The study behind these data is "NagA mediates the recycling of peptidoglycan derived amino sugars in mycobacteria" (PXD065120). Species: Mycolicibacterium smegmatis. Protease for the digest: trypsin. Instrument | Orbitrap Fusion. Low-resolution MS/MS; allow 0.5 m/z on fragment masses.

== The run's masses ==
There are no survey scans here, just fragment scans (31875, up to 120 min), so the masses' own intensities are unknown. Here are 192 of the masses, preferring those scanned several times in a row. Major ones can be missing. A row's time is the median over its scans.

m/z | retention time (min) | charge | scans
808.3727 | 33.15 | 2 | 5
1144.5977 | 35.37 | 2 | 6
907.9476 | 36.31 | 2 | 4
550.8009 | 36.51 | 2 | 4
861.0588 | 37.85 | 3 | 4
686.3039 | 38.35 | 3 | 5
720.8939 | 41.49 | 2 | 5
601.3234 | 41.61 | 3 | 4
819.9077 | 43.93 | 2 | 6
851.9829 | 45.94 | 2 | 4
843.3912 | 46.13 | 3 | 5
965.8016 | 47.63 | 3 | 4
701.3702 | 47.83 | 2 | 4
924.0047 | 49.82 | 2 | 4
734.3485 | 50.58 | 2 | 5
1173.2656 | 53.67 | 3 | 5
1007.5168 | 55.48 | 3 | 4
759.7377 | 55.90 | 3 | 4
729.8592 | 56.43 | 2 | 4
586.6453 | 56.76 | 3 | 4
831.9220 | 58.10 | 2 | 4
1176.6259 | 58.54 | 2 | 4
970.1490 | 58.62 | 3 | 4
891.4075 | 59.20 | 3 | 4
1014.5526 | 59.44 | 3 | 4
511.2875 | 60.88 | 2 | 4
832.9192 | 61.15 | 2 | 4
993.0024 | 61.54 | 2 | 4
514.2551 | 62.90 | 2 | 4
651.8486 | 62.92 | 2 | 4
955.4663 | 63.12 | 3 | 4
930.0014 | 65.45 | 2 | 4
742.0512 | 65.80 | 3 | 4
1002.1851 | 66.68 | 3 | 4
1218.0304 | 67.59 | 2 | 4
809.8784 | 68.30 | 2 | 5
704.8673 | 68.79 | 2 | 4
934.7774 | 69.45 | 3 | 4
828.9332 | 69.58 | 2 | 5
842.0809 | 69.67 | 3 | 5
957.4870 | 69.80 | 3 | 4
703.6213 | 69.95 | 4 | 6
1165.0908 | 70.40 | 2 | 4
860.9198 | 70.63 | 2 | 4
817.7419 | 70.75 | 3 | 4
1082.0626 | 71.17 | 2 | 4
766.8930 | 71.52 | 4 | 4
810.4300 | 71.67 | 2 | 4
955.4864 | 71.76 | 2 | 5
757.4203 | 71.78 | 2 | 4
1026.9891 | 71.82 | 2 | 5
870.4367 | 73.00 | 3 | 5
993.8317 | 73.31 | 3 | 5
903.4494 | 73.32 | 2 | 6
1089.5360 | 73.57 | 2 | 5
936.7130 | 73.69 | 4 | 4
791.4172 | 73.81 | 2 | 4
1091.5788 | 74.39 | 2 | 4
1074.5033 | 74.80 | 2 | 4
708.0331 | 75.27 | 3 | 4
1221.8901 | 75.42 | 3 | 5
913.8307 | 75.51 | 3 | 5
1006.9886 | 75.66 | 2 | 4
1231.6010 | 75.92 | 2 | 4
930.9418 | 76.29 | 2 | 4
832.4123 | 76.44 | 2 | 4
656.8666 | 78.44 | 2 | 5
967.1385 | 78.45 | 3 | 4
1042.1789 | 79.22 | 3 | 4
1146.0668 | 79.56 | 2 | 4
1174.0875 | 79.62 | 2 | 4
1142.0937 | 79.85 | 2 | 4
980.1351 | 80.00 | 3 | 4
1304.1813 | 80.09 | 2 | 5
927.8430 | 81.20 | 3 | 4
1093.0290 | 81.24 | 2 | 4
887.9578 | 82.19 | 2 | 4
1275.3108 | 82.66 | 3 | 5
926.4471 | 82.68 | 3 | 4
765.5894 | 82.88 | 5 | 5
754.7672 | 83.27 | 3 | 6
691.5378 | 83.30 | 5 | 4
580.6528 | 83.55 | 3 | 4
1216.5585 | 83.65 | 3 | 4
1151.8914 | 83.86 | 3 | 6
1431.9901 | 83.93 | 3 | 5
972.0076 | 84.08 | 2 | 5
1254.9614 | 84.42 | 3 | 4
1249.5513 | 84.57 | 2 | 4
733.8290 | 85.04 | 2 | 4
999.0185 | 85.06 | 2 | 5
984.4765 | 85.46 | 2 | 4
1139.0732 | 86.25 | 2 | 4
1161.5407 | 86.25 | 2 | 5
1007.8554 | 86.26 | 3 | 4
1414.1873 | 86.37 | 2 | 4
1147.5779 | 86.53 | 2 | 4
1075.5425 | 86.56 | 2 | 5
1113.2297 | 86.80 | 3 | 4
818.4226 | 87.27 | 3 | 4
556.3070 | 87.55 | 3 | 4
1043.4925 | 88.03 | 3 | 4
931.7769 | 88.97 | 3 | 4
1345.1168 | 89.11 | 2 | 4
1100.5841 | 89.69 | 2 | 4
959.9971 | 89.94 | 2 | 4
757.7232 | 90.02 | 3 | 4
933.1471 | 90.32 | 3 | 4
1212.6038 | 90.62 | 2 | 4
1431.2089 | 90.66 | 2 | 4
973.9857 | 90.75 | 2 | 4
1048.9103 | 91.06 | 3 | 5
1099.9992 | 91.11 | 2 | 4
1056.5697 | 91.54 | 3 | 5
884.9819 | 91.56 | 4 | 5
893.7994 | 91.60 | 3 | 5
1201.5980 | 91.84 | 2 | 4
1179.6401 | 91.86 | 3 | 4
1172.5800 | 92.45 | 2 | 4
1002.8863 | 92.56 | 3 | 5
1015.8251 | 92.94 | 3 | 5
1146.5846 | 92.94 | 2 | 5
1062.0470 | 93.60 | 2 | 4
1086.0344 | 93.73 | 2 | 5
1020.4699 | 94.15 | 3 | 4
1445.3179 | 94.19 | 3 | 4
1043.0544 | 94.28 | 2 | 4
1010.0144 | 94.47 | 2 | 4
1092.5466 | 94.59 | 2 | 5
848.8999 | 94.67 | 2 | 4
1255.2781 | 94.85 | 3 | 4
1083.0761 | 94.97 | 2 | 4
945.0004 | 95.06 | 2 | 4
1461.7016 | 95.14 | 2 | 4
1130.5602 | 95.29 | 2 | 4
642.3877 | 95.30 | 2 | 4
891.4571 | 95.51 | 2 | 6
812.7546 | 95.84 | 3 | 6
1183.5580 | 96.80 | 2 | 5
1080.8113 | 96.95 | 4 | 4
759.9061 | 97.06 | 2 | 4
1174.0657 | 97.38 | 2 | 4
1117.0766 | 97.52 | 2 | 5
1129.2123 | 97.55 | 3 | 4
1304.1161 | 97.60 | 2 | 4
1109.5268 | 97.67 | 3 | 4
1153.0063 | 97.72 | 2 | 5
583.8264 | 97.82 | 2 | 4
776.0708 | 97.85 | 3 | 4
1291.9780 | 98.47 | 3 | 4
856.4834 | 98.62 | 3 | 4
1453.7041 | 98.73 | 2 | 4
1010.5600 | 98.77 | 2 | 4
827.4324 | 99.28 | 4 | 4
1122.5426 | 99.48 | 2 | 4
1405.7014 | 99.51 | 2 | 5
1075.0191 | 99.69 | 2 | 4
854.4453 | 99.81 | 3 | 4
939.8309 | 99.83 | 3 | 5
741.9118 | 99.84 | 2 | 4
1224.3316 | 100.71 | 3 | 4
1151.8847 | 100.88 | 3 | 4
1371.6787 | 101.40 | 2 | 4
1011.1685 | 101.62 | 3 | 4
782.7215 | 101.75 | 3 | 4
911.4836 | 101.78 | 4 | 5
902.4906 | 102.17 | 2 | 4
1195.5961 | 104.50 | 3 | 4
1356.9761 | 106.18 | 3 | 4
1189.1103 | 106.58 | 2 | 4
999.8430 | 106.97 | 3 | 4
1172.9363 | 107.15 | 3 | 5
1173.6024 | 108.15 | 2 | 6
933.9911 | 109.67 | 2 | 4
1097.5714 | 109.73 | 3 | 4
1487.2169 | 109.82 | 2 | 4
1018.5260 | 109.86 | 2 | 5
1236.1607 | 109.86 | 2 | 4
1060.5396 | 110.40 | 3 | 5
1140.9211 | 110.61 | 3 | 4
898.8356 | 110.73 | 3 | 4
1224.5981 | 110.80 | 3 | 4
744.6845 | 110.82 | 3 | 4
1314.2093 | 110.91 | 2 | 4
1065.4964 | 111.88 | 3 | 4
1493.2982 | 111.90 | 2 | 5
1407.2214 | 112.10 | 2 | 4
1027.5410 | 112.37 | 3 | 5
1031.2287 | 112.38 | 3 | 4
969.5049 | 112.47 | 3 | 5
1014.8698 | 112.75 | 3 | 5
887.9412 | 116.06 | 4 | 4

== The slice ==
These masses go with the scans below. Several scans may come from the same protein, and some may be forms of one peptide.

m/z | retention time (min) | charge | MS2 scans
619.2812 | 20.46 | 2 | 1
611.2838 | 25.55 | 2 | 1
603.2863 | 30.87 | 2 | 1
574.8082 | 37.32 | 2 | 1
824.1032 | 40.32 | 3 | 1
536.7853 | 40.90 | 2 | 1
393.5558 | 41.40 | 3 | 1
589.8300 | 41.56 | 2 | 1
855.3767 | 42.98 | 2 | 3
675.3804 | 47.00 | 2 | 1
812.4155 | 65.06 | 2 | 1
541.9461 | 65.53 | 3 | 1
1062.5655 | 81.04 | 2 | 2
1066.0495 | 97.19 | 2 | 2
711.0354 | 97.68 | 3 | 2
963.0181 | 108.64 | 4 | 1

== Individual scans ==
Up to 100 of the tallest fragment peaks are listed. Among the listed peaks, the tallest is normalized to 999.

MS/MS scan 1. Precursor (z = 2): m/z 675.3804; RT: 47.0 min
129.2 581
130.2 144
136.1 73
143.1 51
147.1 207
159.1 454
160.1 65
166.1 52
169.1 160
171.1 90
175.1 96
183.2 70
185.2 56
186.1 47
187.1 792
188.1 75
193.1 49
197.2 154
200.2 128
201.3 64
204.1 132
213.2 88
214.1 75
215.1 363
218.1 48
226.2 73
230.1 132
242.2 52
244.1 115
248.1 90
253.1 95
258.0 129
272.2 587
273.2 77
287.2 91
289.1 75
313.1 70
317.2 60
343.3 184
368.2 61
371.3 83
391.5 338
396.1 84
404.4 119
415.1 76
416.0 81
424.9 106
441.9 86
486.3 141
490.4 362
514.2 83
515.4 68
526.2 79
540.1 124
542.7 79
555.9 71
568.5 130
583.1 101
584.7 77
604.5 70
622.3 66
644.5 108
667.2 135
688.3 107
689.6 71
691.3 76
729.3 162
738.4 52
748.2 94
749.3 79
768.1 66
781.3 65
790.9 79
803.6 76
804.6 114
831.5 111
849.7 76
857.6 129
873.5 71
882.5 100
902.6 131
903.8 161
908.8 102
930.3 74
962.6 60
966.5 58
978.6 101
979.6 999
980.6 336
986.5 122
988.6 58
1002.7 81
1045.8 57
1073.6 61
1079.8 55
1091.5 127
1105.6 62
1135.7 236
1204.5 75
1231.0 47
Ions assigned: 175.1 is y1+ +R; 289.1 is y3+ +GG; 644.5 is y6+ +ELL; 391.5 is y7++ +H; 882.5 is y8+ +T; 441.9 is y8++; 979.6 is y9+ +P; 490.4 is y9++; 540.1 is y10++ +V; 1135.7 is y11+ +G; 568.5 is y11++; 215.1 is b2+ +TL; 272.2 is b3+ +G; 371.3 is b4+ +V; 962.6 is y9-NH3+; 197.2 is b2-H2O+; 688.3 is b7-H2O+; 187.1 is a2+; 244.1 is a3+; 343.3 is a4+; 980.6 is y9+ iso1
Leading candidate: TLGVPTHELLGGR (0.99)
From: Mandelate racemase/muconate lactonizing protein (Galactonate dehydratase) (MSMEI_6017, I7GG66)

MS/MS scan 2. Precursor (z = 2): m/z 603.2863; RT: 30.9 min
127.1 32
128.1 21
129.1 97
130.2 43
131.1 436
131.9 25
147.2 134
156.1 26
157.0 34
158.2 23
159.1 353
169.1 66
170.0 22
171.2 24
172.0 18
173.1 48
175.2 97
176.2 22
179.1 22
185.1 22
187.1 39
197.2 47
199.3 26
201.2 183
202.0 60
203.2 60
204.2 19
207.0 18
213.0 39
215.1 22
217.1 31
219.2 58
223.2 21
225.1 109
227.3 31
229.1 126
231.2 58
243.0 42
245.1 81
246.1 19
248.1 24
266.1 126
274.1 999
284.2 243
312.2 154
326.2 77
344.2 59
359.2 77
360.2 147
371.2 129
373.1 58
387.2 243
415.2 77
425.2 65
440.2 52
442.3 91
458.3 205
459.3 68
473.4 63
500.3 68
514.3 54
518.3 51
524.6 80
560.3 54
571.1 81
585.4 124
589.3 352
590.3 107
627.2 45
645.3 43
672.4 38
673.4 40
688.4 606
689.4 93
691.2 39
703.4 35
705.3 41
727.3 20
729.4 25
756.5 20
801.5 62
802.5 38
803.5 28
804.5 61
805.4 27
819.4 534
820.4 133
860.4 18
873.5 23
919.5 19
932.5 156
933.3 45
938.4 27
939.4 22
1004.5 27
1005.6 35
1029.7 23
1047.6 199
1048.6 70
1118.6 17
Ions assigned: 147.2 is y1+ +K; 284.2 is y2+ +H; 371.2 is y3+ +S; 458.3 is y4+ +S; 589.3 is y5+ +M; 688.4 is y6+ +V; 819.4 is y7+ +M; 932.5 is y8+ +L; 1047.6 is y9+ +D; 524.6 is y9++; 159.1 is b2+ +SA; 274.1 is b3+ +D; 387.2 is b4+ +L; 518.3 is b5+ +M; 129.1 is y1-H2O+; 266.1 is y2-H2O+; 440.2 is y4-H2O+; 500.3 is b5-H2O+; 131.1 is a2+; 359.2 is a4+; 459.3 is y4+ iso1; 590.3 is y5+ iso1; 689.4 is y6+ iso1; 820.4 is y7+ iso1; 1048.6 is y9+ iso1
Leading candidate: SADLMVMSSHK (0.99)
From: NifS-like class-V aminotransferase, probable cysteine desulfurase (MSMEI_1207, I7FFP2)

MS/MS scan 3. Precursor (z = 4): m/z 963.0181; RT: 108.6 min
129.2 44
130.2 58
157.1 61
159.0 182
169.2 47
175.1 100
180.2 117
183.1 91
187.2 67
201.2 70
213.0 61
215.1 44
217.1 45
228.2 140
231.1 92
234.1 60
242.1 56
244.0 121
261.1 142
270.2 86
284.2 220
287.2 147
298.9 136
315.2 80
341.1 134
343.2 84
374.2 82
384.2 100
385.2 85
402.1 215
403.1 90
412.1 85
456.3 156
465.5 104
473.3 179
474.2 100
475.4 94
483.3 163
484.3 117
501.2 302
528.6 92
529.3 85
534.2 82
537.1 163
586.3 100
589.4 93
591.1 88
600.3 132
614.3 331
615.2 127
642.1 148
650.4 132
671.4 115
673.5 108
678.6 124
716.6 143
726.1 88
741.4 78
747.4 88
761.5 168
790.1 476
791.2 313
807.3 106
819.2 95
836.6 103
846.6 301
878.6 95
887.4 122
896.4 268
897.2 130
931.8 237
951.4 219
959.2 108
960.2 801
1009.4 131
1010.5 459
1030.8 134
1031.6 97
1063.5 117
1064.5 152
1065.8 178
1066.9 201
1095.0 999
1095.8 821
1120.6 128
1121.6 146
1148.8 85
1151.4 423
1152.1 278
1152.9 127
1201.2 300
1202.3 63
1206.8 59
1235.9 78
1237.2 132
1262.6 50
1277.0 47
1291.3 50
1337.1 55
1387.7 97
Ions assigned: 284.2 is y2+ +HK; 741.4 is y7+; 726.1 is y14++; 790.1 is y16++ +GA; 846.6 is y17++ +L; 960.2 is y20++ +GAV; 1095.0 is y23++ +GLV; 1151.4 is y24++ +L; 159.0 is b2+ +SA; 287.2 is b3+ +Q; 402.1 is b4+ +D; 501.2 is b5+ +V; 614.3 is b6+ +I; 129.2 is y1-H2O+; 130.2 is y1-NH3+; 586.3 is a6+; 761.5 is y15++ or b7+; 615.2 is b6+ iso1
Leading candidate: SAQDVIFTSGATEAAVLGLVGAVLGASGRPNVVVGATEHK (0.99)
From: NifS-like class-V aminotransferase, probable cysteine desulfurase (MSMEI_1207, I7FFP2)

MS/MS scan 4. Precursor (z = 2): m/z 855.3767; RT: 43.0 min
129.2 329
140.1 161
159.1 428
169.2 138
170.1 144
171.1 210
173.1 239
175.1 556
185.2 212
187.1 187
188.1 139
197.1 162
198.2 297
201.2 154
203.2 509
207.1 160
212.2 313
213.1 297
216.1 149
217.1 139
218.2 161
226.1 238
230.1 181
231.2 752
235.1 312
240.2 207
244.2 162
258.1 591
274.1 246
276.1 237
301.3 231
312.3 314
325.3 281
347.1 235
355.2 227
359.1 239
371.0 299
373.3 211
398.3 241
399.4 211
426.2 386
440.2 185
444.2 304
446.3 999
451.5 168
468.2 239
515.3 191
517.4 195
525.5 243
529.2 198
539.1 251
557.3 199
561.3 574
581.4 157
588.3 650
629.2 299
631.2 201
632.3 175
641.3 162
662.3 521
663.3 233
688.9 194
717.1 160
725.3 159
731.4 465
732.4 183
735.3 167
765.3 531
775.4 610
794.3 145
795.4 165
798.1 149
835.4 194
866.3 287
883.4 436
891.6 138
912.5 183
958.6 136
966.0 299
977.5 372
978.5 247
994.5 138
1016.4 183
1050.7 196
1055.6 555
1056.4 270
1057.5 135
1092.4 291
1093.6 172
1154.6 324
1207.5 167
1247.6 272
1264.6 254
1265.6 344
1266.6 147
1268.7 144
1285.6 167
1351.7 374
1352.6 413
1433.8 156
Ions assigned: 175.1 is y1+ +R; 276.1 is y2+ +T; 446.3 is y4+ +GL; 561.3 is y5+ +D; 662.3 is y6+ +T; 775.4 is y7+ +L; 977.5 is y9+ +SD; 1092.4 is y10+ +D; 1207.5 is y11+ +D; 1264.6 is y12+ +G; 1351.7 is y13+ +S; 231.2 is b2+ +TE; 359.1 is b3+ +Q; 258.1 is y2-H2O+; 203.2 is a2+; 663.3 is y6+ iso1; 978.5 is y9+ iso1; 1093.6 is y10+ iso1
Leading candidate: TEQSGDDSDLTDGLTR (0.99)
From: Fis family transcriptional regulator (MSMEG_0833, A0QQP9)

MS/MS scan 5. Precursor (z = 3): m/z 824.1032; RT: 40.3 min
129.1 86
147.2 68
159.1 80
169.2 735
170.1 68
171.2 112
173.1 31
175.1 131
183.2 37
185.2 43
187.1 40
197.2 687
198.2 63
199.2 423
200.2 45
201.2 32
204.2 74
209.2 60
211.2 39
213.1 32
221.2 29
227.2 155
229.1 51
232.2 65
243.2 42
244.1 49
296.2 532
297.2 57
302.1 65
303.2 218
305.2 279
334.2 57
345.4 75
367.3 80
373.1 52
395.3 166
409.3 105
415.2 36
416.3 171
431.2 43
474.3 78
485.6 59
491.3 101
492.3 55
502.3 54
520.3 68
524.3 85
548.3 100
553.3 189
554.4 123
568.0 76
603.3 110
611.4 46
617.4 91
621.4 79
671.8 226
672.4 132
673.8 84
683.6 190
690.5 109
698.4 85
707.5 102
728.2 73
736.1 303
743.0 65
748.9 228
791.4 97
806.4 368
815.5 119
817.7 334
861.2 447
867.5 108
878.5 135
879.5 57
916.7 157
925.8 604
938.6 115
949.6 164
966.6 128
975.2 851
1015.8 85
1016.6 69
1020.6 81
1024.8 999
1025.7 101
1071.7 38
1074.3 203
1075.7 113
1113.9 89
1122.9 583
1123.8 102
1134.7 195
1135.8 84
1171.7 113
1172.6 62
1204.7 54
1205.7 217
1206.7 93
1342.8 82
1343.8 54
Ions assigned: 175.1 is y1+ +R; 232.2 is y2+ +G; 303.2 is y3+ +A; 416.3 is y4+ +I; 553.3 is y5+ +H; 690.5 is y6+ +H; 791.4 is y7+ +T; 878.5 is y8+ +S; 949.6 is y9+ +A; 1020.6 is y10+ +A; 1134.7 is y11+ +N; 1205.7 is y12+ +A; 603.3 is y12++; 1342.8 is y13+ +H; 671.8 is y13++; 707.5 is y14++ +A; 736.1 is y15++ +G; 491.3 is y15+++; 817.7 is y16++ +Y; 861.2 is y17++ +S; 925.8 is y18++ +E; 617.4 is y18+++; 975.2 is y19++ +V; 1024.8 is y20++ +V; 683.6 is y20+++; 1074.3 is y21++ +V; 1122.9 is y22++ +P; 748.9 is y22+++; 227.2 is b2+ +IL; 621.4 is b6+; 698.4 is y14-H2O++; 1015.8 is y20-H2O++; 1075.7 is b21-H2O++; 199.2 is a2+; 296.2 is a3+; 395.3 is a4+; 879.5 is y8+ iso1; 1135.8 is y11+ iso1; 1206.7 is y12+ iso1; 1343.8 is y13+ iso1
Leading candidate: ILPVVVESYGAHANAASTHHIAGR (0.99)
From: NifS-like class-V aminotransferase, probable cysteine desulfurase (MSMEI_1207, I7FFP2)

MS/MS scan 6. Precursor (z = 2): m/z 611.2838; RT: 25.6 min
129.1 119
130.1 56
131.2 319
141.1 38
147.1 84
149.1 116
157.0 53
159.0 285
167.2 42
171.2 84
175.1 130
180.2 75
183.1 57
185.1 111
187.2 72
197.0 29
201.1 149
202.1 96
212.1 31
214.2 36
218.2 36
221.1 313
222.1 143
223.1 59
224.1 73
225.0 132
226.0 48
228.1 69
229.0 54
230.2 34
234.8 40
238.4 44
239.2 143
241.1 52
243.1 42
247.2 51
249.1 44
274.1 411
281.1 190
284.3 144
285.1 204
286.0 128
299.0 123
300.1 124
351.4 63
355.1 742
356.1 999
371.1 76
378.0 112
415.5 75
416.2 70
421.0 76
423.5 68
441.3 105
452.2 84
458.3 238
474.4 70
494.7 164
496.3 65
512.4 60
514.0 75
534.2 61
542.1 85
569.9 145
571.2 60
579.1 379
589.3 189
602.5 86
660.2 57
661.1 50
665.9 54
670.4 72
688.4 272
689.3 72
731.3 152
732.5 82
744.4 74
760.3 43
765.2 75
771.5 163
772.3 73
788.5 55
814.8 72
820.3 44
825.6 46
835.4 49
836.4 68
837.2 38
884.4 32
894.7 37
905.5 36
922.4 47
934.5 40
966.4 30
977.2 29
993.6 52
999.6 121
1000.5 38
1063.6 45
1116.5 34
Against scan 2, the neutral mass is about 16.00 Da heavier. Shared peaks include scan 2's b2+, b3+, y1+, y2+, y3+, y4+, y5+ and y6+. Moved by the same mass: scan 2's b5+ to 534.2, y7+ to 835.4, y9+ to 1063.6.
Ions assigned: 147.1 is y1+ +K; 284.3 is y2+ +H; 371.1 is y3+ +S; 458.3 is y4+ +S; 589.3 is y5+ +M; 688.4 is y6+ +V; 835.4 is y7+ +M[Oxidation]; 1063.6 is y9+ +DL; 159.0 is b2+ +SA; 274.1 is b3+ +D; 534.2 is b5+ +LM[Oxidation]; 129.1 is y1-H2O+; 441.3 is y4-NH3+; 571.2 is y5-H2O+; 670.4 is y6-H2O+; 1116.5 is y10-H2O+; 141.1 is b2-H2O+; 131.2 is a2+; 602.5 is prec-H2O++; 689.3 is y6+ iso1
Leading candidate: SADLM[Oxidation]VMSSHK (0.99)
From: NifS-like class-V aminotransferase, probable cysteine desulfurase (MSMEI_1207, I7FFP2)

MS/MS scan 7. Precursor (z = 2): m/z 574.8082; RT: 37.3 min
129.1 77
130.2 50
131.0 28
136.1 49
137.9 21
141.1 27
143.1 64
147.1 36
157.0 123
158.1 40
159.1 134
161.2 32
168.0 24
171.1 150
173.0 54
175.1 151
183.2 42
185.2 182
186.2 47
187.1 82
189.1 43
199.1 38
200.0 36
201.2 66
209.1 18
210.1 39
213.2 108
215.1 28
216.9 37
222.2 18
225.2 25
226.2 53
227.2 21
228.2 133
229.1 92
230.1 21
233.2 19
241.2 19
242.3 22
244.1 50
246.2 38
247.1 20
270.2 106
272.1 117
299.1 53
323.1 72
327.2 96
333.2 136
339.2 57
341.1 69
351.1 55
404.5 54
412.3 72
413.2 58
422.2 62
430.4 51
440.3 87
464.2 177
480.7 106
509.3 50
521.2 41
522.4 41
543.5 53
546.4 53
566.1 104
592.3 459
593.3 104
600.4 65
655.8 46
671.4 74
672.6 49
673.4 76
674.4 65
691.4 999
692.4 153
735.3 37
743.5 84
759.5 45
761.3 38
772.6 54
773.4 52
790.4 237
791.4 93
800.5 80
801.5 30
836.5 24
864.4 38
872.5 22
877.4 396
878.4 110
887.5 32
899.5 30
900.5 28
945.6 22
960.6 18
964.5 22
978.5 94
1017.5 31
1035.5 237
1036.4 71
Ions assigned: 175.1 is y1+ +R; 246.2 is y2+ +A; 333.2 is y3+ +S; 464.2 is y4+ +M; 592.3 is y5+ +Q; 691.4 is y6+ +V; 790.4 is y7+ +V; 877.4 is y8+ +S; 978.5 is y9+ +T; 1035.5 is y10+ +G; 171.1 is b2+ +LG; 272.1 is b3+ +T; 157.0 is y1-H2O+; 228.2 is y2-H2O+; 673.4 is y6-H2O+; 480.7 is y9-H2O++; 1017.5 is y10-H2O+; 341.1 is b4-H2O+; 440.3 is b5-H2O+; 143.1 is a2+; 244.1 is a3+; 593.3 is y5+ iso1; 692.4 is y6+ iso1; 791.4 is y7+ iso1; 878.4 is y8+ iso1; 1036.4 is y10+ iso1
Leading candidate: LGTSVVQMSAR (0.99)
From: FMN-dependent monooxygenase (MSMEG_5920, A0R4Q8)

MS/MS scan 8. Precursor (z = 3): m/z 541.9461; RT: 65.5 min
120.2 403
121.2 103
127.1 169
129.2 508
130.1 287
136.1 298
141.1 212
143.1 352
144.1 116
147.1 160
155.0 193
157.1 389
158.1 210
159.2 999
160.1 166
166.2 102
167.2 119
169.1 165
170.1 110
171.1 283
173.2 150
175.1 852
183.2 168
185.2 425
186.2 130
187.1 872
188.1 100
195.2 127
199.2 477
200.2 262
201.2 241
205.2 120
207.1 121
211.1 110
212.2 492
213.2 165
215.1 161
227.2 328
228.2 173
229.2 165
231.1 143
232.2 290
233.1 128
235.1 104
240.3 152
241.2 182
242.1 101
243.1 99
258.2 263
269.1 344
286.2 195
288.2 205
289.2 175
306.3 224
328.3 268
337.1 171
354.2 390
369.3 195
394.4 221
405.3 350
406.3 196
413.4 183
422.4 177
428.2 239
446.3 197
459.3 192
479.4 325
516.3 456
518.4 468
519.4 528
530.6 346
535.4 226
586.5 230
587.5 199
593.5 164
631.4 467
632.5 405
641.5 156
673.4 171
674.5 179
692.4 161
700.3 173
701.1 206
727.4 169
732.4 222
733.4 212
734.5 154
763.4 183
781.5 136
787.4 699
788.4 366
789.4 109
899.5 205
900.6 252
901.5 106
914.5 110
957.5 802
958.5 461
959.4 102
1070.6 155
Ions assigned: 175.1 is y1+ +R; 232.2 is y2+ +G; 369.3 is y3+ +H; 185.2 is y3++; 516.3 is y4+ +F; 631.4 is y5+ +D; 787.4 is y7+ +GV; 394.4 is y7++; 957.5 is y9+ +GI; 479.4 is y9++; 1070.6 is y10+ +I; 641.5 is y12++ +PN; 187.1 is b2+ +DA; 286.2 is b3+ +V; 157.1 is y1-H2O+; 215.1 is y2-NH3+; 169.1 is b2-H2O+; 159.2 is a2+; 120.2 is imm F; 788.4 is y7+ iso1; 958.5 is y9+ iso1
Leading candidate: DAVGPNIGIGVDFHGR (0.99)
From: Mandelate racemase/muconate lactonizing protein (Galactonate dehydratase) (MSMEI_6017, I7GG66)

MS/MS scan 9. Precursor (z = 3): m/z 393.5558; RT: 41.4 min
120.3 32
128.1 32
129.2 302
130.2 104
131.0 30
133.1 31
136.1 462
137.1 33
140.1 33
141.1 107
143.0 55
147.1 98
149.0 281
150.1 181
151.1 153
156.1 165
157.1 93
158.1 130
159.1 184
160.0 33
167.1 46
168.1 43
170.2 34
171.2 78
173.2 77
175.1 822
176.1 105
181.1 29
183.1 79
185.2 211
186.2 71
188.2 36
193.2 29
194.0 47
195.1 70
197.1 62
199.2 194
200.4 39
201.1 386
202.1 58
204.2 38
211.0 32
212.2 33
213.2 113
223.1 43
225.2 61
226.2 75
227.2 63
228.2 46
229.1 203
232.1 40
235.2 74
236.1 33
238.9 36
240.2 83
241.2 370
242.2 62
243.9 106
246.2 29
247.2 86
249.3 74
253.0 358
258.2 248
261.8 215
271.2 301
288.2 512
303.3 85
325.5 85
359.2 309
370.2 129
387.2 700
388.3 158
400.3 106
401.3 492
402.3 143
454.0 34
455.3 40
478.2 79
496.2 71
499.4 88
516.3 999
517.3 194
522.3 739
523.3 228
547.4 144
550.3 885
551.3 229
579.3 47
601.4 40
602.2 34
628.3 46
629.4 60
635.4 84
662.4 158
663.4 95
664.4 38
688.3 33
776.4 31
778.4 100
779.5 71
Ions assigned: 175.1 is y1+ +R; 288.2 is y2+ +I; 401.3 is y3+ +I; 201.1 is y3++; 516.3 is y4+ +D; 629.4 is y5+ +I; 258.2 is b2+ +TR; 387.2 is b3+ +E; 550.3 is b4+ +Y; 778.4 is b6+ +ID; 158.1 is y1-NH3+; 240.2 is b2-H2O+; 359.2 is a3+; 136.1 is imm Y; 388.3 is b3+ iso1; 402.3 is y3+ iso1; 517.3 is y4+ iso1; 551.3 is b4+ iso1
Leading candidate: TREYIDIIR (0.99)
From: FMN-dependent monooxygenase (MSMEG_5920, A0R4Q8)

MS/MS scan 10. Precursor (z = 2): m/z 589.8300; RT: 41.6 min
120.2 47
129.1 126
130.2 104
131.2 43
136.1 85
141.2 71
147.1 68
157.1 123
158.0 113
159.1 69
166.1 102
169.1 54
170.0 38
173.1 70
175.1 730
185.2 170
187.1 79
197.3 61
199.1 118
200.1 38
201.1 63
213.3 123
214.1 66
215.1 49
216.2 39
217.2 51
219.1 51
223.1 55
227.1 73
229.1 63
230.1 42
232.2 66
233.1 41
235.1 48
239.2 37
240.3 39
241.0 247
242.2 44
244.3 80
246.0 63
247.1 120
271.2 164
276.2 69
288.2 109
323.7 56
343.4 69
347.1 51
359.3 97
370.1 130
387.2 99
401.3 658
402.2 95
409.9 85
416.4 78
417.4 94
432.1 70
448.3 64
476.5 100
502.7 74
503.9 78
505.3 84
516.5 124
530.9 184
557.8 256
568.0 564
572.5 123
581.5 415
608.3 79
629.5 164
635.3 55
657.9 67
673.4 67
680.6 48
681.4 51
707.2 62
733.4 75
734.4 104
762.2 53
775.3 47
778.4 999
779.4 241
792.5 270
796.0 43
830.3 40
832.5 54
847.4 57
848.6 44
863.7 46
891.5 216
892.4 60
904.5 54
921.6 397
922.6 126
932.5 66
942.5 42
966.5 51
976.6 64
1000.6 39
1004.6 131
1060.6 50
Same neutral mass as scan 9, in a different charge state and at about the same time. Recurring here: scan 9's b3+, b6+, y1+, y2+, y3+, y4+ and y5+.
Ions assigned: 175.1 is y1+ +R; 288.2 is y2+ +I; 401.3 is y3+ +I; 516.5 is y4+ +D; 629.5 is y5+ +I; 792.5 is y6+ +Y; 921.6 is y7+ +E; 387.2 is b3+ +TRE; 778.4 is b6+ +YID; 891.5 is b7+ +I; 1004.6 is b8+ +I; 157.1 is y1-H2O+; 271.2 is y2-NH3+; 904.5 is y7-NH3+; 1060.6 is y8-NH3+; 240.3 is b2-H2O+; 370.1 is b3-NH3+; 359.3 is a3+; 976.6 is a8+; 136.1 is imm Y; 402.2 is y3+ iso1; 779.4 is b6+ iso1; 892.4 is b7+ iso1; 922.6 is y7+ iso1
Leading candidate: TREYIDIIR (0.99)
From: FMN-dependent monooxygenase (MSMEG_5920, A0R4Q8)

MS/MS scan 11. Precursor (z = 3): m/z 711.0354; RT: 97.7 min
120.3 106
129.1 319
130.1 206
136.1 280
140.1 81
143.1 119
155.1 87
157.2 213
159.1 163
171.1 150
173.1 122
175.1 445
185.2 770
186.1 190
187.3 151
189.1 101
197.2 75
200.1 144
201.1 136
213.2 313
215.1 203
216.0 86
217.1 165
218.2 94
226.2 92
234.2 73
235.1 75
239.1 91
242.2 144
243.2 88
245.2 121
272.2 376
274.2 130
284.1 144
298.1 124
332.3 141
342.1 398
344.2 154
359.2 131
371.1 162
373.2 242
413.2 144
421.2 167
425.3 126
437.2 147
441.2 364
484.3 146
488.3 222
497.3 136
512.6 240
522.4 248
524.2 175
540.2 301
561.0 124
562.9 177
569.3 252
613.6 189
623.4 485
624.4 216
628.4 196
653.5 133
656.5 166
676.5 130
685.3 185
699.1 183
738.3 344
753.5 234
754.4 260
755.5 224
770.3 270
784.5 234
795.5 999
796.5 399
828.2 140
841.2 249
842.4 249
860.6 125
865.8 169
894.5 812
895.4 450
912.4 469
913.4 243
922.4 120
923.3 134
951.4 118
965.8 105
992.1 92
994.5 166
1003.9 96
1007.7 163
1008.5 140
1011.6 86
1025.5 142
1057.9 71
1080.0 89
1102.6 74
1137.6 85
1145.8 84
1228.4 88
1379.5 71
Ions assigned: 175.1 is y1+ +R; 274.2 is y2+ +V; 437.2 is y3+ +Y; 524.2 is y4+ +S; 623.4 is y5+ +V; 738.3 is y6+ +D; 795.5 is y7+ +G; 894.5 is y8+ +V; 540.2 is y10++ +AI; 1379.5 is y13+ +DDA; 213.2 is b2+ +VI; 425.3 is b4+ +PD; 653.5 is b6+ +EV; 562.9 is b11++; 157.2 is y1-H2O+; 185.2 is a2+; 1007.7 is y9+ or y19-H2O++; 136.1 is imm Y; 624.4 is y5+ iso1; 796.5 is y7+ iso1; 895.4 is y8+ iso1
Leading candidate: VIPDEVVDDAAIVGDVSYVR (0.99)
From: FMN-dependent monooxygenase (MSMEG_5920, A0R4Q8)

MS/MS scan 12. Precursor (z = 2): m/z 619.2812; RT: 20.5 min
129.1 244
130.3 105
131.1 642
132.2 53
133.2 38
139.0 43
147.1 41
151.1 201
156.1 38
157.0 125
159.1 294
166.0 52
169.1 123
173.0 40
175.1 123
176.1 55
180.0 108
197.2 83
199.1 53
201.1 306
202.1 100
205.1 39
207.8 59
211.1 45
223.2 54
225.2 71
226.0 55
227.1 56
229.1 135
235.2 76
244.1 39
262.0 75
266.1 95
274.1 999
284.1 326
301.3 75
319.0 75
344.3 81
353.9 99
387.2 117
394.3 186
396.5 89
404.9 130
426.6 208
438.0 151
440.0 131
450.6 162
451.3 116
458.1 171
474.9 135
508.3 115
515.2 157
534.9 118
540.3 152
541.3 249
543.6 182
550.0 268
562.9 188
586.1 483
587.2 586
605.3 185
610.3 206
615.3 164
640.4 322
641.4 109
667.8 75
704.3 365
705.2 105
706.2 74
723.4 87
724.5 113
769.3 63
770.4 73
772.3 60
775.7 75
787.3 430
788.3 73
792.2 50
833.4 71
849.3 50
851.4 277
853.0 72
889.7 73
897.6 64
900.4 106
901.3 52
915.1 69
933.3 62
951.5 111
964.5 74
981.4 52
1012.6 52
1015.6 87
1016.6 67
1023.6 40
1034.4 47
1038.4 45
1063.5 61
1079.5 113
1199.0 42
Compared with scan 6, this peptide measures about 15.99 Da heavier. The peaks in common include scan 6's b2+, b3+, y1+, y2+ and y4+. Moved by the same mass: scan 6's y5+ to 605.3, y6+ to 704.3, y7+ to 851.4, y9+ to 1079.5.
Ions assigned: 147.1 is y1+ +K; 284.1 is y2+ +H; 458.1 is y4+ +SS; 605.3 is y5+ +M[Oxidation]; 704.3 is y6+ +V; 851.4 is y7+ +M[Oxidation]; 964.5 is y8+ +L; 1079.5 is y9+ +D; 540.3 is y9++; 159.1 is b2+ +SA; 274.1 is b3+ +D; 387.2 is b4+ +L; 129.1 is y1-H2O+; 266.1 is y2-H2O+; 833.4 is y7-H2O+; 615.3 is b6-H2O+; 849.3 is b8-H2O+; 131.1 is a2+; 1063.5 is a10+; 610.3 is prec-H2O++; 705.2 is y6+ iso1
Leading candidate: SADLM[Oxidation]VM[Oxidation]SSHK (0.99)
From: NifS-like class-V aminotransferase, probable cysteine desulfurase (MSMEI_1207, I7FFP2)

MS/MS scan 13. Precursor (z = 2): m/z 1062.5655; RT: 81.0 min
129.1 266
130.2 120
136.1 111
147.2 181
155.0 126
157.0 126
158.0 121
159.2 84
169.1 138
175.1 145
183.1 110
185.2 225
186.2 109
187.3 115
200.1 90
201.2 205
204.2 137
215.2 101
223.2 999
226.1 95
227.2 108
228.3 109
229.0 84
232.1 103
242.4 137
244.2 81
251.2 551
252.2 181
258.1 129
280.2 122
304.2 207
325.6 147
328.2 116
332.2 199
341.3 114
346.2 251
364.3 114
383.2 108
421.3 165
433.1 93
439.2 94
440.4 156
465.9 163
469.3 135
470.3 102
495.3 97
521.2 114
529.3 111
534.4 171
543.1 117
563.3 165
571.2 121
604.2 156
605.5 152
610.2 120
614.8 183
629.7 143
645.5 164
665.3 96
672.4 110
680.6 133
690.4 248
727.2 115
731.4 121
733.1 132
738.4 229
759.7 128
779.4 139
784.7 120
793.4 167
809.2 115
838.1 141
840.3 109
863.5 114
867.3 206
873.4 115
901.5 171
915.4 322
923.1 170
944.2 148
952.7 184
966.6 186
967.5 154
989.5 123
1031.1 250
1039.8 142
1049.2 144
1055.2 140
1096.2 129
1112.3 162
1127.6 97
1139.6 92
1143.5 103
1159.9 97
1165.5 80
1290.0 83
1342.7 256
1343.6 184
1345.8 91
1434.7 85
Ions assigned: 147.2 is y1+ +K; 332.2 is y3+ +GQ; 495.3 is y4+ +Y; 738.4 is y6+ +GW; 867.3 is y7+ +E; 966.6 is y8+ +V; 1434.7 is y13+; 251.2 is b2+ +HI; 364.3 is b3+ +L; 421.3 is b4+ +G; 534.4 is b5+ +L; 690.4 is b7+ +GV; 129.1 is y1-H2O+; 346.2 is b3-H2O+; 672.4 is b7-H2O+; 223.2 is a2+; 563.3 is a6+; 136.1 is imm Y; 159.2 is imm W
Leading candidate: HILGLGVSGPQVVEGWYGQK (0.99)
From: FMN-dependent monooxygenase (MSMEG_5920, A0R4Q8)

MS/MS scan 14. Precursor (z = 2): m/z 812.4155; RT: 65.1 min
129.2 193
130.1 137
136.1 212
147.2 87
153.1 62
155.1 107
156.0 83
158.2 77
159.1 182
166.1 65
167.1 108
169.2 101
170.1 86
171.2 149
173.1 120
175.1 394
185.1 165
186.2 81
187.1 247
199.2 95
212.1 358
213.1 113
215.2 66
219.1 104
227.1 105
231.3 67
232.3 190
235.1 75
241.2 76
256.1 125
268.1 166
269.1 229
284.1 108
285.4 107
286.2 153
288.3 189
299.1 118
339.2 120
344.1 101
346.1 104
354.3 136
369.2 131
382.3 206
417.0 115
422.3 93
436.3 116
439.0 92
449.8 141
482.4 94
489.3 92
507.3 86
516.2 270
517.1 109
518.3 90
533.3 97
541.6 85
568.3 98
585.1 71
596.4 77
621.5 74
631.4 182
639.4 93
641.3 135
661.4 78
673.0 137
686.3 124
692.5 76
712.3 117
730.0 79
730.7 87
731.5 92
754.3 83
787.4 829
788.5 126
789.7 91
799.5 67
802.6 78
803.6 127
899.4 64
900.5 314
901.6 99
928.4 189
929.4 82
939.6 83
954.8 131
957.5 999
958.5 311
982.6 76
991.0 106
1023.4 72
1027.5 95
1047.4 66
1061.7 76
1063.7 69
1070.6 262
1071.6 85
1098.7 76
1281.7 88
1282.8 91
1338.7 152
The same neutral mass as scan 8, in a different charge state and at about the same time. Recurring here: that scan's y2+, y3+, y4+, y5+, y7+, y9+, y10+ and y12++.
Ions assigned: 175.1 is y1+ +R; 232.3 is y2+ +G; 369.2 is y3+ +H; 516.2 is y4+ +F; 631.4 is y5+ +D; 787.4 is y7+ +GV; 900.5 is y8+ +I; 957.5 is y9+ +G; 1070.6 is y10+ +I; 1281.7 is y12+ +PN; 641.3 is y12++; 1338.7 is y13+ +G; 187.1 is b2+ +DA; 286.2 is b3+ +V; 158.2 is y1-NH3+; 215.2 is y2-NH3+; 169.2 is b2-H2O+; 268.1 is b3-H2O+; 422.3 is b5-H2O+; 159.1 is a2+; 639.4 is a7+; 803.6 is prec-H2O++; 517.1 is y4+ iso1; 788.5 is y7+ iso1; 901.6 is y8+ iso1; 958.5 is y9+ iso1; 1071.6 is y10+ iso1
Leading candidate: DAVGPNIGIGVDFHGR (0.99)
From: Mandelate racemase/muconate lactonizing protein (Galactonate dehydratase) (MSMEI_6017, I7GG66)

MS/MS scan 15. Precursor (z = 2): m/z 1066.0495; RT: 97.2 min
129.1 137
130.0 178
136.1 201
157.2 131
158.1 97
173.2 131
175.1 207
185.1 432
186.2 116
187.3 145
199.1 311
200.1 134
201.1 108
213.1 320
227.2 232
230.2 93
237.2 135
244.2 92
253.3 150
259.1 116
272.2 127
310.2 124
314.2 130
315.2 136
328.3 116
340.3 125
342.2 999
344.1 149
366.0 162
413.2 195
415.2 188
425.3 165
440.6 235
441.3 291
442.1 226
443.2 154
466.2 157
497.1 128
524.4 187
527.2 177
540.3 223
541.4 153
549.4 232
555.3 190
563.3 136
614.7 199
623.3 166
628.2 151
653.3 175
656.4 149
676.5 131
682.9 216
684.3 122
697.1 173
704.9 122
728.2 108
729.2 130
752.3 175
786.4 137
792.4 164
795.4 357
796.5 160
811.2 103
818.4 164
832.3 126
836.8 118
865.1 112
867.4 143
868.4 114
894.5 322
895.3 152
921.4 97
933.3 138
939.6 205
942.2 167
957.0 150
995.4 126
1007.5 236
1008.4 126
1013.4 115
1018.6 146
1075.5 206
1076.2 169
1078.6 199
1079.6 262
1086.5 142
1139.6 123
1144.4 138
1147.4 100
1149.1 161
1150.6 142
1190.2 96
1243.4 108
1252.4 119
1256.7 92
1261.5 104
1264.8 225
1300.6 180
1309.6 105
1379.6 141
The same neutral mass as scan 11, in a different charge state. Recurring here: that scan's b4+, b6+, y1+, y4+, y5+, y7+, y8+ and y13+.
Ions assigned: 175.1 is y1+ +R; 524.4 is y4+ +SYV; 623.3 is y5+ +V; 795.4 is y7+ +GD; 894.5 is y8+ +V; 1007.5 is y9+ +I; 1078.6 is y10+ +A; 1379.6 is y13+ +DDA; 213.1 is b2+ +VI; 310.2 is b3+ +P; 425.3 is b4+ +D; 653.3 is b6+ +EV; 752.3 is b7+ +V; 867.4 is b8+ +D; 185.1 is a2+; 136.1 is imm Y; 796.5 is y7+ iso1; 895.3 is y8+ iso1; 1008.4 is y9+ iso1
Leading candidate: VIPDEVVDDAAIVGDVSYVR (0.99)
From: FMN-dependent monooxygenase (MSMEG_5920, A0R4Q8)

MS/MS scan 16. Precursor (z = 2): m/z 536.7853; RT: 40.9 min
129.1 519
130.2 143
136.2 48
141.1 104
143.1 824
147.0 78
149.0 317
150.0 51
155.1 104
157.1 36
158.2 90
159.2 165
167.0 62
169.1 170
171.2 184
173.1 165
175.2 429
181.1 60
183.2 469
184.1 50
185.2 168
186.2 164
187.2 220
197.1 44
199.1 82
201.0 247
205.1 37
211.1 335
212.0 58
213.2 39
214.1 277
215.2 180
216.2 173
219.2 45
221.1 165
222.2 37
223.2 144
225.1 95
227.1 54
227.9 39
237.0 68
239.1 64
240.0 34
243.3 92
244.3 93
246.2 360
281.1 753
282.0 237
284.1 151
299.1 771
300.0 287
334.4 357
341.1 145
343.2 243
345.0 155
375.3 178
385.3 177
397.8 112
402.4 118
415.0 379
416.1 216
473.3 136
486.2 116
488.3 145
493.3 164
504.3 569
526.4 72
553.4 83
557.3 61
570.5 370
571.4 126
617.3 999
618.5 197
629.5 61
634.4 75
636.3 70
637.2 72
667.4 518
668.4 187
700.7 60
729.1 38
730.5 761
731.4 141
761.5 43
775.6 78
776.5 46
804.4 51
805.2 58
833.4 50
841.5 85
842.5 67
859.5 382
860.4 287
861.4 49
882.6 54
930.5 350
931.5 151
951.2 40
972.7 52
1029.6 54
Ions assigned: 175.2 is y1+ +R; 246.2 is y2+ +A; 375.3 is y3+ +E; 504.3 is y4+ +E; 617.3 is y5+ +L; 730.5 is y6+ +L; 859.5 is y7+ +E; 930.5 is y8+ +A; 143.1 is b2+ +AA; 214.1 is b3+ +A; 343.2 is b4+ +E; 157.1 is y1-H2O+; 158.2 is y1-NH3+; 486.2 is y4-H2O+; 841.5 is y7-H2O+; 618.5 is y5+ iso1; 731.4 is y6+ iso1; 931.5 is y8+ iso1
Leading candidate: AAAELLEEAR (0.99)
From: NifS-like class-V aminotransferase, probable cysteine desulfurase (MSMEI_1207, I7FFP2)

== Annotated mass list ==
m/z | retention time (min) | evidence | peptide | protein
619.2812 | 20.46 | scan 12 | SADLM[Oxidation]VM[Oxidation]SSHK | NifS-like class-V aminotransferase, probable cysteine desulfurase (I7FFP2)
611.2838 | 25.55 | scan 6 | SADLM[Oxidation]VMSSHK | NifS-like class-V aminotransferase, probable cysteine desulfurase (I7FFP2)
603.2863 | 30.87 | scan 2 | SADLMVMSSHK | NifS-like class-V aminotransferase, probable cysteine desulfurase (I7FFP2)
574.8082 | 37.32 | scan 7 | LGTSVVQMSAR | FMN-dependent monooxygenase (A0R4Q8)
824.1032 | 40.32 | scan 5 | ILPVVVESYGAHANAASTHHIAGR | NifS-like class-V aminotransferase, probable cysteine desulfurase (I7FFP2)
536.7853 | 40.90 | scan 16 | AAAELLEEAR | NifS-like class-V aminotransferase, probable cysteine desulfurase (I7FFP2)
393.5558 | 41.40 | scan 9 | TREYIDIIR | FMN-dependent monooxygenase (A0R4Q8)
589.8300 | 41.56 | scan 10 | TREYIDIIR | FMN-dependent monooxygenase (A0R4Q8)
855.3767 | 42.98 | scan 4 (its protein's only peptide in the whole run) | TEQSGDDSDLTDGLTR | Fis family transcriptional regulator (A0QQP9) (rests on one peptide)
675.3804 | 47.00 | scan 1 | TLGVPTHELLGGR | Mandelate racemase/muconate lactonizing protein (Galactonate dehydratase) (I7GG66)
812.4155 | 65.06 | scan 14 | DAVGPNIGIGVDFHGR | Mandelate racemase/muconate lactonizing protein (Galactonate dehydratase) (I7GG66)
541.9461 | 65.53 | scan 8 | DAVGPNIGIGVDFHGR | Mandelate racemase/muconate lactonizing protein (Galactonate dehydratase) (I7GG66)
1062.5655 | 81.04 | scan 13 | HILGLGVSGPQVVEGWYGQK | FMN-dependent monooxygenase (A0R4Q8)
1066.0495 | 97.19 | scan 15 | VIPDEVVDDAAIVGDVSYVR | FMN-dependent monooxygenase (A0R4Q8)
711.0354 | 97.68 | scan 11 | VIPDEVVDDAAIVGDVSYVR | FMN-dependent monooxygenase (A0R4Q8)
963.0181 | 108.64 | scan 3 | SAQDVIFTSGATEAAVLGLVGAVLGASGRPNVVVGATEHK | NifS-like class-V aminotransferase, probable cysteine desulfurase (I7FFP2)

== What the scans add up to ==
- Scans 1, 8 and 14: 2 peptides of Mandelate racemase/muconate lactonizing protein (Galactonate dehydratase) (MSMEI_6017, I7GG66). These scans cover residues 97-109 and 172-187 of its 382 residues.
- Scans 2, 3, 5, 6, 12 and 16: 4 peptides of NifS-like class-V aminotransferase, probable cysteine desulfurase (MSMEI_1207, I7FFP2). These scans cover residues 16-49, 59-98 and 190-200 of its 386 residues.
- Scans 7, 9, 10, 11, 13 and 15: 4 peptides of FMN-dependent monooxygenase (MSMEG_5920, A0R4Q8). These scans cover residues 59-69, 89-108, 116-124 and 293-312 of its 343 residues.